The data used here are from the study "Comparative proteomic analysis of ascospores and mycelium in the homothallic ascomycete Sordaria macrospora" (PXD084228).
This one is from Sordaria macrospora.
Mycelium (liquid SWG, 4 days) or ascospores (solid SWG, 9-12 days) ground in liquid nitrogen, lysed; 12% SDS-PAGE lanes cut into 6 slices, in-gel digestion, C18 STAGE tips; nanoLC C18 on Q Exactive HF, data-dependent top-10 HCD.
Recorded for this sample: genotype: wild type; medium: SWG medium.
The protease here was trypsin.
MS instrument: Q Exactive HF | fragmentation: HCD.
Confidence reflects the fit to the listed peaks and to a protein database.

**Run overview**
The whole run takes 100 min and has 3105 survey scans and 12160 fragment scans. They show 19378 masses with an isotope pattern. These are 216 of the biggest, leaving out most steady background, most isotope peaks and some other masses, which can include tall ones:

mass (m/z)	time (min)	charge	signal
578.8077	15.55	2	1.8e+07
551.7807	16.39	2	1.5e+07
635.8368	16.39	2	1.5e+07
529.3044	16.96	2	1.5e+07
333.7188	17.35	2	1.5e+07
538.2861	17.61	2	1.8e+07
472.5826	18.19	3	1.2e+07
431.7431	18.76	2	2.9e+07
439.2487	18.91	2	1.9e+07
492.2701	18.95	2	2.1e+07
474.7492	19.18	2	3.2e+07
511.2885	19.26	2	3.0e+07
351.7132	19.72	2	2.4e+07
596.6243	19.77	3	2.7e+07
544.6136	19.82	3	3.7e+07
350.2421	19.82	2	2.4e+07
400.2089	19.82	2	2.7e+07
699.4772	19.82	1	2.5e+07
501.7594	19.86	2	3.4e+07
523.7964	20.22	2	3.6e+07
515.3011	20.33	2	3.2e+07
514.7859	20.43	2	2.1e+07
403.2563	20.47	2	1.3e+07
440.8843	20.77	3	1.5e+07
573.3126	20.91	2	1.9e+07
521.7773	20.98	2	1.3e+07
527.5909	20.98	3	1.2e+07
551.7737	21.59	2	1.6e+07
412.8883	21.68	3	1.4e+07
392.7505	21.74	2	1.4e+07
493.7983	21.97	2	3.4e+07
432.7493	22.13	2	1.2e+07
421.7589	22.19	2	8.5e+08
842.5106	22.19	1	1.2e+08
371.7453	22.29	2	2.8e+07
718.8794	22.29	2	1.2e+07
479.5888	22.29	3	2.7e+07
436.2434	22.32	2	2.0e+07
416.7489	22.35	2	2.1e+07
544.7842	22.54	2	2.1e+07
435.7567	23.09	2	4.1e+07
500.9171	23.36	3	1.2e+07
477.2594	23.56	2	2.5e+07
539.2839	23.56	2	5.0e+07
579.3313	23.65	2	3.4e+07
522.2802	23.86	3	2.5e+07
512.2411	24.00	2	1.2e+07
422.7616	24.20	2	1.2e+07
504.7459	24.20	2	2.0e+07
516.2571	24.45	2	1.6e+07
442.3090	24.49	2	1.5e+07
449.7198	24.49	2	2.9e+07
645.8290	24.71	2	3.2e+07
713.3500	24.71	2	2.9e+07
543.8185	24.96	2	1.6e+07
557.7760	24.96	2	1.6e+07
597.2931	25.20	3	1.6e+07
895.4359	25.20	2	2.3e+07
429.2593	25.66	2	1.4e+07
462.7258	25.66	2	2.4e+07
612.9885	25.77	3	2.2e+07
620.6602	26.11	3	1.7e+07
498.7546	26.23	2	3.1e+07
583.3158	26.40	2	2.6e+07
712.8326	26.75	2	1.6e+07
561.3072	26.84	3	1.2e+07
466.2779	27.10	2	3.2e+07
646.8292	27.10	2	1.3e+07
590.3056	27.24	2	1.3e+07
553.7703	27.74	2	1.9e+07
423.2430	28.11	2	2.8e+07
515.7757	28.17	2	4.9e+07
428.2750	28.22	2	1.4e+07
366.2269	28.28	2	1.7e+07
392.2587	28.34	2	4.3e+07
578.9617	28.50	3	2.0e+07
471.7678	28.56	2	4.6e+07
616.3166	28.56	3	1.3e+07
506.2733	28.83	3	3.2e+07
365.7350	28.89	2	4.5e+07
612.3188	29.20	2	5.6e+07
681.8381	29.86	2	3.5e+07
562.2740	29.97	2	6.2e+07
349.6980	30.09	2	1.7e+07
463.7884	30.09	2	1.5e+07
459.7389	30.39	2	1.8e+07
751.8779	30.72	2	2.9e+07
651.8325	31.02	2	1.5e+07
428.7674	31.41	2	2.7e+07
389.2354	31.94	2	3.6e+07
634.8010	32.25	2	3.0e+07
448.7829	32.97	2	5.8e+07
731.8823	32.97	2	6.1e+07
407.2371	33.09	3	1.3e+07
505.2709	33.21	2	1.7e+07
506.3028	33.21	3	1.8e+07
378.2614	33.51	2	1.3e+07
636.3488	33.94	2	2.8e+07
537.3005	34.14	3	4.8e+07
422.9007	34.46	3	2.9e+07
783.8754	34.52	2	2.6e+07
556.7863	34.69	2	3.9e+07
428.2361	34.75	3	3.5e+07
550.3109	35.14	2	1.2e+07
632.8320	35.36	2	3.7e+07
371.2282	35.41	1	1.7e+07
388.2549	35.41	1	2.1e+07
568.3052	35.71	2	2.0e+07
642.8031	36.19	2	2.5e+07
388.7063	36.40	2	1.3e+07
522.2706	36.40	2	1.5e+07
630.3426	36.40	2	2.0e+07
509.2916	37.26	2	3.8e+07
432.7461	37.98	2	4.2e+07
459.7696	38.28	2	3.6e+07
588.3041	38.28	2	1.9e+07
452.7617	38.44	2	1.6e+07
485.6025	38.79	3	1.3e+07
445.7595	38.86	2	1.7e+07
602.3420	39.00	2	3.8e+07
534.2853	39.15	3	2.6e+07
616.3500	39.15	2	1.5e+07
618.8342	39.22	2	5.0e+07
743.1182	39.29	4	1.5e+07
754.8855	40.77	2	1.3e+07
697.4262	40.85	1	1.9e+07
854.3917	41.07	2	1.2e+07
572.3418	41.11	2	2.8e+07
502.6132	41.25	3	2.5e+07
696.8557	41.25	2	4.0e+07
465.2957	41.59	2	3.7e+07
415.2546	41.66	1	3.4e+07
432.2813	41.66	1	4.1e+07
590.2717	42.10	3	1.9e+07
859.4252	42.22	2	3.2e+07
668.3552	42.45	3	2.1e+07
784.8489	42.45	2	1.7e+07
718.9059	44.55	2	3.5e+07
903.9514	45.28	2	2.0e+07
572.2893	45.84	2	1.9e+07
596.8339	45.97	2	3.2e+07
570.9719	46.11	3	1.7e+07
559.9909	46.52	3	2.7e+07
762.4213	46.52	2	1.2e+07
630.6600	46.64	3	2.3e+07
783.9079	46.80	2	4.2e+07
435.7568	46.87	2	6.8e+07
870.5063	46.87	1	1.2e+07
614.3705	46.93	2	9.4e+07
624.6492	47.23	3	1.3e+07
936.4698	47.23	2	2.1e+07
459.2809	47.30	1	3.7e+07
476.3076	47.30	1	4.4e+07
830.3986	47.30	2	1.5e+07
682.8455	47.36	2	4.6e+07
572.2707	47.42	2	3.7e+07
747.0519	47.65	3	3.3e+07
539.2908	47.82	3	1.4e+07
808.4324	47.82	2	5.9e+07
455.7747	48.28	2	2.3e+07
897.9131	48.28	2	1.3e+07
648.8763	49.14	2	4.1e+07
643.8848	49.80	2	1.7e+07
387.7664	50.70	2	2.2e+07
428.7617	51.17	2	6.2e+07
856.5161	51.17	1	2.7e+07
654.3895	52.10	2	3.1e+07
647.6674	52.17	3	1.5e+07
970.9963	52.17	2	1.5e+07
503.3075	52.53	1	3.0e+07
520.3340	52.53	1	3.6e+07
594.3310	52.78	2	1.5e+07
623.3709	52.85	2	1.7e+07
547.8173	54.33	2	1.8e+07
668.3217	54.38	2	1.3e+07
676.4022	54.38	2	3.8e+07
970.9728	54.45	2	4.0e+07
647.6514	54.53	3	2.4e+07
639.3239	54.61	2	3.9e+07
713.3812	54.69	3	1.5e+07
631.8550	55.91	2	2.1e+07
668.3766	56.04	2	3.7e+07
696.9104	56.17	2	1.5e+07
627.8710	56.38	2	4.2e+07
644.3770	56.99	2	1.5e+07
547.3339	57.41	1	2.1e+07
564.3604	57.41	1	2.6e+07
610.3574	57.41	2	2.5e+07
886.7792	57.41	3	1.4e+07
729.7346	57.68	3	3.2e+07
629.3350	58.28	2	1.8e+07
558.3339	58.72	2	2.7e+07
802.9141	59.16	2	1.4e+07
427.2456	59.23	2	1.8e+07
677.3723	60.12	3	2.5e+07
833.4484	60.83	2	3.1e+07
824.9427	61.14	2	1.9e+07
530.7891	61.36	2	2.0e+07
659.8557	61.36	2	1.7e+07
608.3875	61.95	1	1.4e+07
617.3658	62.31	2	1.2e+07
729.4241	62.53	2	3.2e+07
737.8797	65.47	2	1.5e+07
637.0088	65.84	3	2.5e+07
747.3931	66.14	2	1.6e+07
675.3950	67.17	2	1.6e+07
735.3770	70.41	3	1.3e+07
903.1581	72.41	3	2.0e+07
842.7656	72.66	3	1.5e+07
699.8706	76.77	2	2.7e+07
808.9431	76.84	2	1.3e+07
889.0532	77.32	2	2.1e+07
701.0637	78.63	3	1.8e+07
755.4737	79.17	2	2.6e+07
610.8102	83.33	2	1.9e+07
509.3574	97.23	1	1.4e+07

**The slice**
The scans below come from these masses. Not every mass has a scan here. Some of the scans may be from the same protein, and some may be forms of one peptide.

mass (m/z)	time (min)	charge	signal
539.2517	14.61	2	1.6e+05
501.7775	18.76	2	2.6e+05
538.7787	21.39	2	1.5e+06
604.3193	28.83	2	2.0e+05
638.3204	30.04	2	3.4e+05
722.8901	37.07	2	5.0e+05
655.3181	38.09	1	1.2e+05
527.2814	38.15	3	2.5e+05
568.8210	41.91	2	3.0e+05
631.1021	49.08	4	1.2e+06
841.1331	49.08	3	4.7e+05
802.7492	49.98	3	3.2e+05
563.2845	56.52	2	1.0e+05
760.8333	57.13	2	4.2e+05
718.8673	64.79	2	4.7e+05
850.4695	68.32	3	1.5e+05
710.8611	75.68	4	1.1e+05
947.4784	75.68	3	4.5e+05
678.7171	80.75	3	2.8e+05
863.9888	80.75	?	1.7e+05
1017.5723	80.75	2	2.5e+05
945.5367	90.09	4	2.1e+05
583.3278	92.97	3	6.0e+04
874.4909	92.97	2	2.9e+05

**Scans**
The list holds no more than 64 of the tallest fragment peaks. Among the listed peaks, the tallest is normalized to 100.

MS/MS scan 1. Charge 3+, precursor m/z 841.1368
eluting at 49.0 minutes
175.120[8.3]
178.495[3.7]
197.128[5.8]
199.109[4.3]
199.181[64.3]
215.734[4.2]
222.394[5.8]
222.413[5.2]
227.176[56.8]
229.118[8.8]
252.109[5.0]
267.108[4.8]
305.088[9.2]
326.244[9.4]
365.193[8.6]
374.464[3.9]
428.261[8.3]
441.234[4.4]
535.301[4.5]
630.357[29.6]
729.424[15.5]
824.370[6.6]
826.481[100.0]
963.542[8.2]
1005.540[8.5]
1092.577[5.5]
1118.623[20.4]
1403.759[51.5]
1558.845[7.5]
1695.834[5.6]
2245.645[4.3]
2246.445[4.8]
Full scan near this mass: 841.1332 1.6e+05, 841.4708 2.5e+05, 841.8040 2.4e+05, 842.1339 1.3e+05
Interpretation: LLVEEGLNHLPTIEHPVTTPVGR 99%
Assignments: 175.120 y1 | 197.128 int(PV) | 199.109 int(PT) | 199.181 a2 | 227.176 b2 | 229.118 int(VE) | 252.109 int(NH) | 267.108 int(EH) | 326.244 b3 | 365.193 int(LNH) | 428.261 y4 | 441.234 int(PTIE) | 630.357 y6 | 729.424 y7 | 826.481 y8 | 963.542 y9 | 1005.540 b9 | 1092.577 y10 | 1118.623 b10 | 1403.759 y13 | 1558.845 b14

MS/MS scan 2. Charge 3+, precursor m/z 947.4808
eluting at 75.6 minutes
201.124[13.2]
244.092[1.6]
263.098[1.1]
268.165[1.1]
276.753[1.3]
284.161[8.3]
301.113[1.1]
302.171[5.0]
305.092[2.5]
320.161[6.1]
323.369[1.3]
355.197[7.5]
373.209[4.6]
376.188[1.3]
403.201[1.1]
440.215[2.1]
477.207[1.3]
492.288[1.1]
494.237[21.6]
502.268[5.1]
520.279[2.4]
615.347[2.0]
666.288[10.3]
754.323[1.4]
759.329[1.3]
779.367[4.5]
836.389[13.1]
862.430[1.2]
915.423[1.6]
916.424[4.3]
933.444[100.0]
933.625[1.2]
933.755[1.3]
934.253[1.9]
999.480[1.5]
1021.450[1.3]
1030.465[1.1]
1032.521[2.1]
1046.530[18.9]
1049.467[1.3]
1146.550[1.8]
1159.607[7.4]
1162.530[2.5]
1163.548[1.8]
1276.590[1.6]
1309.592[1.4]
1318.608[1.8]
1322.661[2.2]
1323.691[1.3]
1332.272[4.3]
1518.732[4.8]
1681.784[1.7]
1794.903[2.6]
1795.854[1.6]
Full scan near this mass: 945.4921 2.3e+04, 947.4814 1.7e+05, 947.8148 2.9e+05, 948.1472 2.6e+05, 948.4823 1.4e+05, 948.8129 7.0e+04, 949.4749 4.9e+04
Interpretation: TVTAFIDQGLDDKNYIIPGLGDFGDR 99%
Assignments: 201.124 b2 | 244.092 int(DQ) | 268.165 int(IPG) | 284.161 b3-H2O | 301.113 int(DQG) | 302.171 b3 | 320.161 int(TAF) | 355.197 b4-H2O | 373.209 b4 | 376.188 int(FID) | 440.215 int(PGLGD) | 477.207 y4-NH3 | 494.237 y4 | 502.268 b5-H2O | 520.279 b5 | 615.347 b6-H2O | 666.288 y6 | 779.367 y7 | 836.389 y8 | 915.423 y9-H2O | 916.424 b9-NH3 | 933.444 y9 | 1046.530 y10 | 1159.607 y11 | 1276.590 b12 | 1322.661 y12 | 1518.732 b14 | 1681.784 b15 | 1794.903 b16

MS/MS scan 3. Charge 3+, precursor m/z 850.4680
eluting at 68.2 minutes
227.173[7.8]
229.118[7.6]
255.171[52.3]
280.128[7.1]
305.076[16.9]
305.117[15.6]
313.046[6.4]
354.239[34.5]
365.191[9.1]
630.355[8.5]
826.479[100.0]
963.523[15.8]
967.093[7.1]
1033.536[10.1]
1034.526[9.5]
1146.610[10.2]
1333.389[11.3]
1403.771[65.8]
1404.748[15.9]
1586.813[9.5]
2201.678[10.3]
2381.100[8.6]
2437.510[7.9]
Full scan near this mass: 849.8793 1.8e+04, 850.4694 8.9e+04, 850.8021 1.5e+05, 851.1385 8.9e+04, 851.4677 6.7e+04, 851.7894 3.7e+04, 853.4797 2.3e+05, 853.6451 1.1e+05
Interpretation: [Formyl]-LLVEEGLNHLPTIEHPVTTPVGR 40%
Assignments: 227.173 a2 | 229.118 int(VE) | 255.171 b2 | 354.239 b3 | 365.191 int(LNH) | 630.355 y6 | 826.479 y8 | 963.523 y9 | 1033.536 b9 | 1146.610 b10 | 1403.771 y13 | 1586.813 b14

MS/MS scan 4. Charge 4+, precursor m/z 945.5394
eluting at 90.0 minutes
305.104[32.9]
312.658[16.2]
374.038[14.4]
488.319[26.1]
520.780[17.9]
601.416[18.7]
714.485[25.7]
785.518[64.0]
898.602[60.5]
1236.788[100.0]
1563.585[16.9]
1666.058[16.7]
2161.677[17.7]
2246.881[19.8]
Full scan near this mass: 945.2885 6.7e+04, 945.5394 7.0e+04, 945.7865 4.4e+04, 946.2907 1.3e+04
Interpretation: AEEQKPSATVSTAVDLANVTVLSQTPQLIALLSIIR with an M+2 precursor 55%
Assignments: 488.319 y4 | 714.485 y6 | 785.518 y7 | 898.602 y8 | 1236.788 y11 | 1666.058 y15

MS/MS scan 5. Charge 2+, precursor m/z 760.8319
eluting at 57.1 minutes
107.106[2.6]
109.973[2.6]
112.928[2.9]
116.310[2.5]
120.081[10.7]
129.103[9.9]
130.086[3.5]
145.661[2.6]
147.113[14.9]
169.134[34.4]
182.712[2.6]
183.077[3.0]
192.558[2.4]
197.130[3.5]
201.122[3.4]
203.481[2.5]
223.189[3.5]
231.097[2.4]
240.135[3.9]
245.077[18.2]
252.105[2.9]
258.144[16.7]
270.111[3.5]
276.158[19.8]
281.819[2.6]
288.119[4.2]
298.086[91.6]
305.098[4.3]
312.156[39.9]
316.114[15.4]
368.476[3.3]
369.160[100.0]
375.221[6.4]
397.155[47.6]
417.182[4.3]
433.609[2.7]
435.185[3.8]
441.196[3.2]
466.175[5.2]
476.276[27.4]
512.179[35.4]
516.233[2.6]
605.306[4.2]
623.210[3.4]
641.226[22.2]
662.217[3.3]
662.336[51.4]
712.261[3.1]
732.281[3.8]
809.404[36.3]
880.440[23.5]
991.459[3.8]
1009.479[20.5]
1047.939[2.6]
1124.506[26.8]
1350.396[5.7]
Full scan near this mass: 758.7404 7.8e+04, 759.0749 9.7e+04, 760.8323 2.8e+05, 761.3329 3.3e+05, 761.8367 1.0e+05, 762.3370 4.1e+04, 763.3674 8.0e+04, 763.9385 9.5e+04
Interpretation: C[Pyro-carbamidomethyl]GPVDEAFGETVEK 70%
Assignments: 120.081 F immonium | 129.103 y1-H2O | 130.086 y1-NH3 | 147.113 y1 | 169.134 int(PV-CO) | 197.130 int(PV) | 201.122 int(TV) | 231.097 int(ET) | 245.077 int(DE) | 258.144 y2-H2O | 270.111 int(GET-H2O) | 276.158 y2 | 288.119 int(GET) | 298.086 b3 | 312.156 int(PVD) | 316.114 int(DEA) | 369.160 a4 | 375.221 y3 | 397.155 b4 | 435.185 int(FGET) | 441.196 int(PVDE) | 476.276 y4 | 512.179 b5 | 605.306 y5 | 623.210 b6-H2O | 641.226 b6 | 662.336 y6 | 712.261 b7 | 809.404 y7 | 880.440 y8 | 991.459 y9-H2O | 1009.479 y9 | 1124.506 y10

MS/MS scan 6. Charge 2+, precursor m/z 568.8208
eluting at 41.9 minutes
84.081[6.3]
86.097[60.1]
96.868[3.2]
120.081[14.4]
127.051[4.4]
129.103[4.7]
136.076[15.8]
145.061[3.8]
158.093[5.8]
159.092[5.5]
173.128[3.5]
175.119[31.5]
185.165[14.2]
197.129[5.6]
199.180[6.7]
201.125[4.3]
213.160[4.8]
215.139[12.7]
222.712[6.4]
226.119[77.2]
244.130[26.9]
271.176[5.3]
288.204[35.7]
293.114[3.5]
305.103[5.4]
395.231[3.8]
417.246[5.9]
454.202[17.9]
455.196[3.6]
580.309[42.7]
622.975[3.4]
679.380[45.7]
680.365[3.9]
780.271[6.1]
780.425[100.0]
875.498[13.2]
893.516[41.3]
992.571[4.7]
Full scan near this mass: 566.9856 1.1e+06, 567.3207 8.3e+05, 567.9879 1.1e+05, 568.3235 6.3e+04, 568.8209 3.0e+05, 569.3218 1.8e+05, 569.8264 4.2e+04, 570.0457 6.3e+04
Interpretation: GSVLTVYELR 99%
Assignments: 86.097 L/I immonium | 127.051 b2-H2O | 136.076 Y immonium | 145.061 b2 | 158.093 y1-NH3 | 173.128 int(TV-CO) | 175.119 y1 | 185.165 int(VL-CO) | 197.129 int(LT-H2O) | 201.125 int(TV) | 213.160 int(VL) | 215.139 int(LT) | 226.119 b3-H2O | 244.130 b3 | 271.176 y2-NH3 | 288.204 y2 | 293.114 int(YE) | 417.246 y3 | 580.309 y4 | 679.380 y5 | 780.425 y6 | 875.498 y7-H2O | 893.516 y7 | 992.571 y8

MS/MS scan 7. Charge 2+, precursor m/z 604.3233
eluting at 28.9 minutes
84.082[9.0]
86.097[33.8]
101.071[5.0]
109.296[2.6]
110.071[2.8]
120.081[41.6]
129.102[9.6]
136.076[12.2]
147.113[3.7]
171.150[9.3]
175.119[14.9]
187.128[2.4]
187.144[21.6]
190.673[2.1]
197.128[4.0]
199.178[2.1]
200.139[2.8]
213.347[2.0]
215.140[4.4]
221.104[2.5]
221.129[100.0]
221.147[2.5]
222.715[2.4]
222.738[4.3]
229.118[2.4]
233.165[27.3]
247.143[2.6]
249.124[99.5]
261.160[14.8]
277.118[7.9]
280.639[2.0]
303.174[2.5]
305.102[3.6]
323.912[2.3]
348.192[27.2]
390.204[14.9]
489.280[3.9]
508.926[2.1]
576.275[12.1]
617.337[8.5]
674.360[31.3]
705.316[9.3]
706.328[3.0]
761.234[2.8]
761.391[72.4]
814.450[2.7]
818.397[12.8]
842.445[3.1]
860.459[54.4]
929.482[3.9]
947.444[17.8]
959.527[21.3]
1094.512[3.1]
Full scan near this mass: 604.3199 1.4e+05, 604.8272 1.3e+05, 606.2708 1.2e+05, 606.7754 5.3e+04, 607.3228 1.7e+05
Interpretation: TFVVSGGASGLGR 90%
Assignments: 86.097 L/I immonium | 120.081 F immonium | 175.119 y1 | 221.129 a2 | 247.143 int(FV) | 249.124 b2 | 348.192 b3 | 489.280 y5 | 617.337 y7 | 674.360 y8 | 761.391 y9 | 842.445 y10-H2O | 860.459 y10 | 959.527 y11
Probably mixed in: IFEIEGESQR, 2+, precursor 604.31. Ions: 261.160 b2 | 390.204 b3 | 576.275 y5 | 705.316 y6 | 818.397 b7 | 947.444 y8 | 1094.512 y9

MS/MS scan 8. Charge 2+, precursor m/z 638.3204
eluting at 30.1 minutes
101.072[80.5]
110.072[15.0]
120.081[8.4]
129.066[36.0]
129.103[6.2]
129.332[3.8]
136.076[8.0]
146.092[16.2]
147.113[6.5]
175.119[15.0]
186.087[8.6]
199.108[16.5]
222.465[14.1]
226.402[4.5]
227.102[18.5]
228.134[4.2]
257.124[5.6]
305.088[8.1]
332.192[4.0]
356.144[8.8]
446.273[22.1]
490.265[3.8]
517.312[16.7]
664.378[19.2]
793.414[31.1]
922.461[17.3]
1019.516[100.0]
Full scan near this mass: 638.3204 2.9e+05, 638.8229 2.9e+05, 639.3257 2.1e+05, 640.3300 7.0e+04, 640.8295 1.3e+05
Interpretation: AGQPEEFASLAR 99%
Assignments: 101.072 a2 | 120.081 F immonium | 129.066 b2 | 175.119 y1 | 186.087 int(GQ) | 199.108 int(PE-CO) | 227.102 int(PE) | 257.124 b3 | 356.144 int(PEE) | 446.273 y4 | 517.312 y5 | 664.378 y6 | 793.414 y7 | 922.461 y8 | 1019.516 y9

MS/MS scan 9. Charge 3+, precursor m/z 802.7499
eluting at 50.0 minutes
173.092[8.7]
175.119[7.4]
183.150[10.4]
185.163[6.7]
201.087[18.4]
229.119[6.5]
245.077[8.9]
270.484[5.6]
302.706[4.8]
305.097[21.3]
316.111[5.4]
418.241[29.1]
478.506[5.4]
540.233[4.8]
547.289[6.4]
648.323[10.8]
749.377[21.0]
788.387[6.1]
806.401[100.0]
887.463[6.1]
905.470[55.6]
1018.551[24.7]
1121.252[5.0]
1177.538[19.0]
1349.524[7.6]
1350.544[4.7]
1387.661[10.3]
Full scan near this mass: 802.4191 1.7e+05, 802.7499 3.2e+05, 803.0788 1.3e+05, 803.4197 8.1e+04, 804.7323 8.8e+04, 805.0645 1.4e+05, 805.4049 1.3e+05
Interpretation: EALDEAGFKDTPIIVGTTEGSVR with an M+1 precursor 90%
Assignments: 173.092 a2 | 175.119 y1 | 201.087 b2 | 229.119 int(LD) | 245.077 int(DE) | 418.241 y4 | 540.233 b5-H2O | 547.289 y5 | 749.377 y7 | 788.387 y8-H2O | 806.401 y8 | 887.463 y9-H2O | 905.470 y9 | 1018.551 y10 | 1177.538 b11

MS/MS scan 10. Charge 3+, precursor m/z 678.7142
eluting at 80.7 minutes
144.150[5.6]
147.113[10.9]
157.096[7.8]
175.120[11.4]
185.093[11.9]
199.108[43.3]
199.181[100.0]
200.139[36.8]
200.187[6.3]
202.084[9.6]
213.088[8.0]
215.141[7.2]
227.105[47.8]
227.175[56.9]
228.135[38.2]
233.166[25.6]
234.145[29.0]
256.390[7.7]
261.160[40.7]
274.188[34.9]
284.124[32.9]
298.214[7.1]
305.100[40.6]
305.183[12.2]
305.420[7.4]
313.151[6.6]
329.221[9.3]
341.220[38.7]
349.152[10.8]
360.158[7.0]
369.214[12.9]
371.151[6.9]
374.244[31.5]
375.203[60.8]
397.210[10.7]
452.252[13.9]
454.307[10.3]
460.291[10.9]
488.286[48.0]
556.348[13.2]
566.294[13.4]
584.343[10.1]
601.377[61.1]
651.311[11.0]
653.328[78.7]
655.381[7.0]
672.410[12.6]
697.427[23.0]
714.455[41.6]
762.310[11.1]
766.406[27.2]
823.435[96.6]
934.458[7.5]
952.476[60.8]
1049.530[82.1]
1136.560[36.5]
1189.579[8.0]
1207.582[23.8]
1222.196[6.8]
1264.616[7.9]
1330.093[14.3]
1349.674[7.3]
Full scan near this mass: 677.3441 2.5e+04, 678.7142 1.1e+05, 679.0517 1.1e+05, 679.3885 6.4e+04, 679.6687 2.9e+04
Interpretation: IIFLNILASPEGISNFASK 99%
Assignments: 147.113 y1 | 157.096 int(SP-CO) | 185.093 int(SP) | 199.108 int(PE-CO) | 199.181 a2 | 200.139 int(LN-CO) | 202.084 int(SN) | 227.105 int(PE) | 227.175 b2 | 228.135 int(LN) | 233.166 int(IF-CO) | 234.145 y2 | 261.160 int(IF) | 284.124 int(PEG) | 298.214 int(ILA) | 305.183 y3 | 341.220 int(LNI) | 349.152 int(SNF) | 369.214 int(LASP) | 374.244 b3 | 375.203 int(FLN) | 397.210 int(PEGI) | 452.252 y4 | 488.286 int(IFLN) | 566.294 y5 | 584.343 b5-NH3 | 601.377 b5 | 653.328 y6 | 697.427 b6-NH3 | 714.455 b6 | 766.406 y7 | 823.435 y8 | 934.458 y9-H2O | 952.476 y9 | 1049.530 y10 | 1136.560 y11 | 1189.579 y12-H2O

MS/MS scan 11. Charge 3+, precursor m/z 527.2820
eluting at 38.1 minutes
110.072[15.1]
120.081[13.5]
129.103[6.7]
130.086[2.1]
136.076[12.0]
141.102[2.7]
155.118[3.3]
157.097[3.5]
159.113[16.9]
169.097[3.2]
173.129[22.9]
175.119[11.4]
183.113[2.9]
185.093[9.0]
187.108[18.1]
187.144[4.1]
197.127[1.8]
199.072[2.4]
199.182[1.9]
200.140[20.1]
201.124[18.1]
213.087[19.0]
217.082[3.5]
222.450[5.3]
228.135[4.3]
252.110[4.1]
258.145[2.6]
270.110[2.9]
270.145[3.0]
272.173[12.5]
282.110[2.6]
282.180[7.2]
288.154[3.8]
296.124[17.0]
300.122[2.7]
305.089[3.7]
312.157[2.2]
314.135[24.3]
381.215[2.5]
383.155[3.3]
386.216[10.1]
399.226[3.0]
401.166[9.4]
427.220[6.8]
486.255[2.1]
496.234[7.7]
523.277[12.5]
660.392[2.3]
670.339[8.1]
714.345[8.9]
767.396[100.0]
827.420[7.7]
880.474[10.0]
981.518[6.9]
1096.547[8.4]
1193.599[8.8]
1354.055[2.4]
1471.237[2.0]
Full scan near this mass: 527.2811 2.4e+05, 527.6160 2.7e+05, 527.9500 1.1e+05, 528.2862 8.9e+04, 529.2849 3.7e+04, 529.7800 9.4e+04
Interpretation: VSLSPDTLPFHNPR 99%
Assignments: 110.072 H immonium | 120.081 F immonium | 157.097 int(SP-CO) | 159.113 a2 | 169.097 b2-H2O | 173.129 int(SL-CO) | 175.119 y1 | 183.113 int(SL-H2O) | 185.093 int(SP) | 187.108 b2 | 199.072 int(DT-H2O) | 201.124 int(SL) | 213.087 int(PD) | 217.082 int(DT) | 252.110 int(HN) | 270.145 int(SLS-H2O) | 272.173 y2 | 282.180 b3-H2O | 288.154 int(SLS) | 296.124 int(PDT-H2O) | 314.135 int(PDT) | 386.216 y3 | 401.166 int(SPDT) | 427.220 int(PDTL) | 523.277 y4 | 670.339 y5 | 767.396 y6 | 880.474 y7 | 981.518 y8 | 1096.547 y9 | 1193.599 y10

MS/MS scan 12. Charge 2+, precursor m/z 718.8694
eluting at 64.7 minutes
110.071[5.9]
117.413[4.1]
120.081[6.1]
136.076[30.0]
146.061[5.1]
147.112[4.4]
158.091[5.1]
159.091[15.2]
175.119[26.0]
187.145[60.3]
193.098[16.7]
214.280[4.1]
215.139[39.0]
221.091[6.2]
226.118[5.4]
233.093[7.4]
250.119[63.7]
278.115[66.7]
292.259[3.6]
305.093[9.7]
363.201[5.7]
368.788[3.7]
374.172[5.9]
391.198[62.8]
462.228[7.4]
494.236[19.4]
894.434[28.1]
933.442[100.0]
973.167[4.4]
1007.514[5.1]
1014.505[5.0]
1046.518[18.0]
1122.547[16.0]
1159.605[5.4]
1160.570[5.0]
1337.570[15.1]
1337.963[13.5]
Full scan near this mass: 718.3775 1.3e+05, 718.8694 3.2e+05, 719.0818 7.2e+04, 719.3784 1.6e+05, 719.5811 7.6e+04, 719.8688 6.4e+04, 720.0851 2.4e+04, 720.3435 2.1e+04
Relative to scan 2, the neutral mass is about 1403.70 Da lighter. Shared peaks include scan 2's y4, y9, y10 and y11. Shifted by that mass: scan 2's b16 to 391.198 (b3 here).
Interpretation: NYIIPGLGDFGDR 90%
Assignments: 120.081 F immonium | 136.076 Y immonium | 158.091 y1-NH3 | 175.119 y1 | 250.119 a2 | 278.115 b2 | 363.201 a3 | 374.172 b3-NH3 | 391.198 b3 | 494.236 y4 | 933.442 y9 | 1046.518 y10 | 1159.605 y11
Probably mixed in: TLVDIGFLDDTAR, 2+, precursor 718.38. Ions: 215.139 b2 | 462.228 y4 | 894.434 y8 | 1007.514 y9 | 1122.547 y10

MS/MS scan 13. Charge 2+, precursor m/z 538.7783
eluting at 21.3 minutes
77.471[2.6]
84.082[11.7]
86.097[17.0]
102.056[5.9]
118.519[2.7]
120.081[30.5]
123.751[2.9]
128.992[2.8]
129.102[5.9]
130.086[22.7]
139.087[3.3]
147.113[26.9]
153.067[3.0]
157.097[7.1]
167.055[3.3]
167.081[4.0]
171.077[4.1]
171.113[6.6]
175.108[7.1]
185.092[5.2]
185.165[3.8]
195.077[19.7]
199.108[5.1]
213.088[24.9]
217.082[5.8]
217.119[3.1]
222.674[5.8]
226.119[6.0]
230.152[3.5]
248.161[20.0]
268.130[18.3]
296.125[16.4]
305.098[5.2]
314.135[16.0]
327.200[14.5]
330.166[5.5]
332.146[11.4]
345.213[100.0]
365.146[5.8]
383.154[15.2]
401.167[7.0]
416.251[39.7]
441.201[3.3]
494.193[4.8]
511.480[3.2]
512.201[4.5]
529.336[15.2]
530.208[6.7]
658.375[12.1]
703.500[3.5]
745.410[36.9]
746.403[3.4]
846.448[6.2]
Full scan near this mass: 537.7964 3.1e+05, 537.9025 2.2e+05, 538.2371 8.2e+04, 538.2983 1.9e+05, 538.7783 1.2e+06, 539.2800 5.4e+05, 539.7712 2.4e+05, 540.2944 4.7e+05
Interpretation: [Acetyl]-STTSEIAPTK 99%
Assignments: 84.082 K-NH3 immonium | 86.097 L/I immonium | 102.056 a1 | 129.102 y1-H2O | 130.086 y1-NH3 | 147.113 y1 | 171.113 int(PT-CO) | 199.108 int(PT) | 213.088 b2-H2O | 217.082 int(SE) | 230.152 y2-H2O | 248.161 y2 | 314.135 b3-H2O | 327.200 y3-H2O | 330.166 int(SEI) | 332.146 b3 | 345.213 y3 | 401.167 b4-H2O | 416.251 y4 | 529.336 y5 | 530.208 b5-H2O | 658.375 y6 | 745.410 y7

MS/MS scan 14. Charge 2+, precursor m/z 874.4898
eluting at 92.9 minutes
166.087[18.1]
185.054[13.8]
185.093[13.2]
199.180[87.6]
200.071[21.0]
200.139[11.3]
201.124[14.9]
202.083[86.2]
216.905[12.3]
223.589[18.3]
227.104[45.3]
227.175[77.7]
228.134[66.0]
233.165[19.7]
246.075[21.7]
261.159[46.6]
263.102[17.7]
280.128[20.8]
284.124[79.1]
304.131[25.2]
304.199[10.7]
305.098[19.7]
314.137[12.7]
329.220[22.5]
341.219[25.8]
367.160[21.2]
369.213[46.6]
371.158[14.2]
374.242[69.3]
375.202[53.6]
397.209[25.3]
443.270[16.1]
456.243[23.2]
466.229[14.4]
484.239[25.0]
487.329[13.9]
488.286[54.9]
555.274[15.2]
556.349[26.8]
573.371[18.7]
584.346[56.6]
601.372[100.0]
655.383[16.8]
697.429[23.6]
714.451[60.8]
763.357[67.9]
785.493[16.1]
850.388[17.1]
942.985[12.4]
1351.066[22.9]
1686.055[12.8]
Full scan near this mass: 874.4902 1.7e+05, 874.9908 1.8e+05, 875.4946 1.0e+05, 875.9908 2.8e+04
Against scan 10, the neutral mass is about 286.16 Da lighter. Shared peaks include scan 10's b2, b3, b5 and b6. Moved by the same mass: that scan's y10 to 763.357 (y7 here), y11 to 850.388 (y8 here).
Interpretation: IIFLNILASPEGISNF 99%
Assignments: 166.087 y1 | 199.180 a2 | 227.175 b2 | 263.102 y2-NH3 | 280.128 y2 | 284.124 int(PEG) | 341.219 int(LNI) | 367.160 y3 | 369.213 int(LASP) | 371.158 int(SPEG) | 374.242 b3 | 375.202 int(FLN) | 397.209 int(PEGI) | 484.239 int(PEGIS) | 487.329 b4 | 488.286 int(IFLN) | 573.371 a5 | 584.346 b5-NH3 | 601.372 b5 | 697.429 b6-NH3 | 714.451 b6 | 763.357 y7 | 850.388 y8

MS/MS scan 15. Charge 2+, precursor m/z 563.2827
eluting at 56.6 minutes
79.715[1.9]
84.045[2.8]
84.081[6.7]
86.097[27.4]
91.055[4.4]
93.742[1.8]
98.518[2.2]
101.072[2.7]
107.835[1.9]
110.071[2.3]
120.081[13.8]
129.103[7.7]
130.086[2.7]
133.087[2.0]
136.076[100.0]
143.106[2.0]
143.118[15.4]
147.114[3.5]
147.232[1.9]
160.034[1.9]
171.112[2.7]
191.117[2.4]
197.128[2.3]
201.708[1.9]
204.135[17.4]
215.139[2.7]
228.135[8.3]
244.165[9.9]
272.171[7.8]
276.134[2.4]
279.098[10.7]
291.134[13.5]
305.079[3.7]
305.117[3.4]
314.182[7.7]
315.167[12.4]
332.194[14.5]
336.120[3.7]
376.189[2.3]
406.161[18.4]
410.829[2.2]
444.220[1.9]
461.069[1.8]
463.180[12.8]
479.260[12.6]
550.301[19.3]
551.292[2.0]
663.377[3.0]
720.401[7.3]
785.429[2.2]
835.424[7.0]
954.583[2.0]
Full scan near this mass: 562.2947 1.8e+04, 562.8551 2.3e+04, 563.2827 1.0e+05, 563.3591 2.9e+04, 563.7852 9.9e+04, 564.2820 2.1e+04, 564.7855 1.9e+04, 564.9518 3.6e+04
Interpretation: [Formyl]-VYDGLAFQGK 90%
Assignments: 84.045 Q-NH3 immonium | 84.081 K-NH3 immonium | 86.097 L/I immonium | 101.072 Q immonium | 120.081 F immonium | 129.103 y1-H2O | 130.086 y1-NH3 | 136.076 Y immonium | 143.118 int(GL-CO) | 147.114 y1 | 171.112 int(GL) | 204.135 y2 | 276.134 int(FQ) | 279.098 int(YD) | 291.134 b2 | 314.182 y3-H2O | 315.167 y3-NH3 | 332.194 y3 | 336.120 int(YDG) | 406.161 b3 | 463.180 b4 | 479.260 y4 | 550.301 y5 | 663.377 y6 | 720.401 y7 | 835.424 y8

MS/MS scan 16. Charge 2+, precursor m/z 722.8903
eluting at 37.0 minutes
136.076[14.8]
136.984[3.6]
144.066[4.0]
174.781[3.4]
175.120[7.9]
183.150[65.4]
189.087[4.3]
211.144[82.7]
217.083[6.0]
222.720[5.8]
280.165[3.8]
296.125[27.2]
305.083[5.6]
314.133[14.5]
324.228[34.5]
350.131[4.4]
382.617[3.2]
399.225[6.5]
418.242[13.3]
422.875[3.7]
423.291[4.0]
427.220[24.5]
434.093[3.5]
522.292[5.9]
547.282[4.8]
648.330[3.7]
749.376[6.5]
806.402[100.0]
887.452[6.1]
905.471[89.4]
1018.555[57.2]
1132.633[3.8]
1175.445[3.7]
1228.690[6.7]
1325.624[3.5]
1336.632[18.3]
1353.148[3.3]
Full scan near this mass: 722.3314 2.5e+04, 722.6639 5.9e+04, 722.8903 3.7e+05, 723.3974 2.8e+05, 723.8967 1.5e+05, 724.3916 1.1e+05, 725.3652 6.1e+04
Interpretation: DTPIIVGTTEGSVR 99%
Assignments: 175.120 y1 | 183.150 int(PI-CO) | 189.087 a2 | 211.144 int(PI) | 217.083 b2 | 296.125 b3-H2O | 314.133 b3 | 324.228 int(PII) | 399.225 a4 | 418.242 y4 | 427.220 b4 | 522.292 b5-H2O | 547.282 y5 | 648.330 y6 | 749.376 y7 | 806.402 y8 | 887.452 y9-H2O | 905.471 y9 | 1018.555 y10 | 1228.690 y12

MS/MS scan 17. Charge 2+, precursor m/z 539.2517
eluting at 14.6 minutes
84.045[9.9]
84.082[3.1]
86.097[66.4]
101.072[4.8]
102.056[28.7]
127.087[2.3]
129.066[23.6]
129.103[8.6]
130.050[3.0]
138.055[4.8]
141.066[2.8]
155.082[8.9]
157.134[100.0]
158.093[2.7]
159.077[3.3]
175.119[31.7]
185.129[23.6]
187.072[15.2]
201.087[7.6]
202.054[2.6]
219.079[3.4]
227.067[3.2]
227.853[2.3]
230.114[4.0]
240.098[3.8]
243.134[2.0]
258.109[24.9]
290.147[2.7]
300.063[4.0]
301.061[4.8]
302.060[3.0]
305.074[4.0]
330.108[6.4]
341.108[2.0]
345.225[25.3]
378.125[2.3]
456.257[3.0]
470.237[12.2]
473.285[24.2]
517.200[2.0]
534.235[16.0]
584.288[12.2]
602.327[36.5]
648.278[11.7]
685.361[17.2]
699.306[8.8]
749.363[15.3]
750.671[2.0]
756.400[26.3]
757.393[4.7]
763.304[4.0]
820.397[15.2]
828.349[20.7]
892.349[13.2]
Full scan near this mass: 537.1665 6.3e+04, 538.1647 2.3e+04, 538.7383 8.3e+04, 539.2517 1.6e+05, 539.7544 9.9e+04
Interpretation: AGEAM[Oxidation]EQGLR 90%
Assignments: 84.045 E-H2O immonium | 86.097 L/I immonium | 101.072 a2 | 102.056 E immonium | 129.066 b2 | 158.093 y1-NH3 | 159.077 int(GE-CO) | 175.119 y1 | 187.072 int(GE) | 201.087 int(EA) | 219.079 int(AM[Oxidation]) | 230.114 a3 | 240.098 b3-H2O | 258.109 b3 | 345.225 y3 | 456.257 y4-NH3 | 473.285 y4 | 602.327 y5 | 685.361 y6-CH4SO | 749.363 y6 | 756.400 y7-CH4SO | 820.397 y7
Probably mixed in: AIEDNPM[Oxidation]DR, 2+, precursor 538.74. Ions: 185.129 b2 | 290.147 y2 | 534.235 y4 | 648.278 y5 | 763.304 y6 | 892.349 y7

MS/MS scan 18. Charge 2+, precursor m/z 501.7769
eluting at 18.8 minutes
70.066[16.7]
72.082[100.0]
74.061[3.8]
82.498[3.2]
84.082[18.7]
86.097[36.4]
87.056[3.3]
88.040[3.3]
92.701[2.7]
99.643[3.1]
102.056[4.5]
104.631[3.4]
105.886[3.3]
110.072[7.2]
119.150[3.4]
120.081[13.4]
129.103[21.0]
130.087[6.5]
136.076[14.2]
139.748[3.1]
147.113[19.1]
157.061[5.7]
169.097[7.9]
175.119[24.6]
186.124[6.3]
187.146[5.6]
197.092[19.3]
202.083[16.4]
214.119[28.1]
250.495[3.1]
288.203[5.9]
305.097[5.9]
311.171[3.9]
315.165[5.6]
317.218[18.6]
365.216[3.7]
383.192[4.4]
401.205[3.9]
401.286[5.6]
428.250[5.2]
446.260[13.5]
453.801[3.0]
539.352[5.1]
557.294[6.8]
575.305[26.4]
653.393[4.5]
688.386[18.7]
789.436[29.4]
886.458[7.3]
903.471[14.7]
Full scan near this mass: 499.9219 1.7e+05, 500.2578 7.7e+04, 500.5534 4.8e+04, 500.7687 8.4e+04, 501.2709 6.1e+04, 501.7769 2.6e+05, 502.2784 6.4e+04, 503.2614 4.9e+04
Interpretation: VNTIEEGIK 99%
Assignments: 72.082 V immonium | 74.061 T immonium | 84.082 K-NH3 immonium | 86.097 L/I immonium | 87.056 N immonium | 102.056 E immonium | 129.103 y1-H2O | 130.087 y1-NH3 | 147.113 y1 | 186.124 a2 | 197.092 b2-NH3 | 214.119 b2 | 315.165 b3 | 317.218 y3 | 428.250 b4 | 446.260 y4 | 557.294 b5 | 575.305 y5 | 688.386 y6 | 789.436 y7 | 886.458 y8-NH3 | 903.471 y8

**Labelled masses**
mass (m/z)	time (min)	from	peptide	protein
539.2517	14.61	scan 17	AGEAM[Oxidation]EQGLR	uracil phosphoribosyltransferase (A0A8S8ZFL1)
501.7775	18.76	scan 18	VNTIEEGIK	Dihydrodipicolinate synthase (A0A8S8ZZ58)
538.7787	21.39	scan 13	[Acetyl]-STTSEIAPTK	uracil phosphoribosyltransferase (A0A8S8ZFL1)
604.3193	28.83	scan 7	TFVVSGGASGLGR	Ketoreductase domain-containing protein (A0A8S9A0C7)
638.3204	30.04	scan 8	AGQPEEFASLAR	Ketoreductase domain-containing protein (A0A8S9A0C7)
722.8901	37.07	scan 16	DTPIIVGTTEGSVR	Dihydrodipicolinate synthase (A0A8S8ZZ58)
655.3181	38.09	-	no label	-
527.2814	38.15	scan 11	VSLSPDTLPFHNPR	ESCRT-II complex subunit VPS25 (A0A8S9A217)
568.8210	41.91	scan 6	GSVLTVYELR	ESCRT-II complex subunit VPS25 (A0A8S9A217)
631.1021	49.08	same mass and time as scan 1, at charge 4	LLVEEGLNHLPTIEHPVTTPVGR	uracil phosphoribosyltransferase (A0A8S8ZFL1)
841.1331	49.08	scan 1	LLVEEGLNHLPTIEHPVTTPVGR	uracil phosphoribosyltransferase (A0A8S8ZFL1)
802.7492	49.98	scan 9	EALDEAGFKDTPIIVGTTEGSVR with an M+1 precursor	Dihydrodipicolinate synthase (A0A8S8ZZ58)
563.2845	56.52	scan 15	[Formyl]-VYDGLAFQGK	uracil phosphoribosyltransferase (A0A8S8ZFL1)
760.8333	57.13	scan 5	C[Pyro-carbamidomethyl]GPVDEAFGETVEK (uncertain)	Peptidyl-tRNA hydrolase (A0A8S8ZJV7), if the peptide is right
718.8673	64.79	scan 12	NYIIPGLGDFGDR	uracil phosphoribosyltransferase (A0A8S8ZFL1)
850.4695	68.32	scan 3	[Formyl]-LLVEEGLNHLPTIEHPVTTPVGR (only a guess)	uracil phosphoribosyltransferase (A0A8S8ZFL1), if the peptide is right
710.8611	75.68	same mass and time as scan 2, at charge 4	TVTAFIDQGLDDKNYIIPGLGDFGDR	uracil phosphoribosyltransferase (A0A8S8ZFL1)
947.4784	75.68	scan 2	TVTAFIDQGLDDKNYIIPGLGDFGDR	uracil phosphoribosyltransferase (A0A8S8ZFL1)
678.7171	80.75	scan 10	IIFLNILASPEGISNFASK	uracil phosphoribosyltransferase (A0A8S8ZFL1)
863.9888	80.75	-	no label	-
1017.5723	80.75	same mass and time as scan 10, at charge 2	IIFLNILASPEGISNFASK	uracil phosphoribosyltransferase (A0A8S8ZFL1)
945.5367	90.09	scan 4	AEEQKPSATVSTAVDLANVTVLSQTPQLIALLSIIR with an M+2 precursor (uncertain)	uracil phosphoribosyltransferase (A0A8S8ZFL1), if the peptide is right
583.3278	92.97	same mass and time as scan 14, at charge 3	IIFLNILASPEGISNF	uracil phosphoribosyltransferase (A0A8S8ZFL1)
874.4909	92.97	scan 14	IIFLNILASPEGISNF	uracil phosphoribosyltransferase (A0A8S8ZFL1)

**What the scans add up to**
- Scans 1, 2, 10, 12, 13, 14, 15 and 17: 8 peptides of uracil phosphoribosyltransferase (SMACR_07016, A0A8S8ZFL1). These scans cover residues 2-11, 73-105, 114-123, 191-209 and 215-240 of its 244 residues. Scans 3 and 4 may belong here too.
- Scans 6 and 11: 2 peptides of ESCRT-II complex subunit VPS25 (SMACR_06323, A0A8S9A217). These scans cover residues 85-98 and 179-188 of its 234 residues.
- Scans 7 and 8: 2 peptides of Ketoreductase domain-containing protein (SMACR_01574, A0A8S9A0C7). These scans cover residues 7-19 and 226-237 of its 262 residues.
- Scans 9, 16 and 18: 3 peptides of Dihydrodipicolinate synthase (SMACR_06596, A0A8S8ZZ58). These scans cover residues 83-105 and 310-318 of its 327 residues.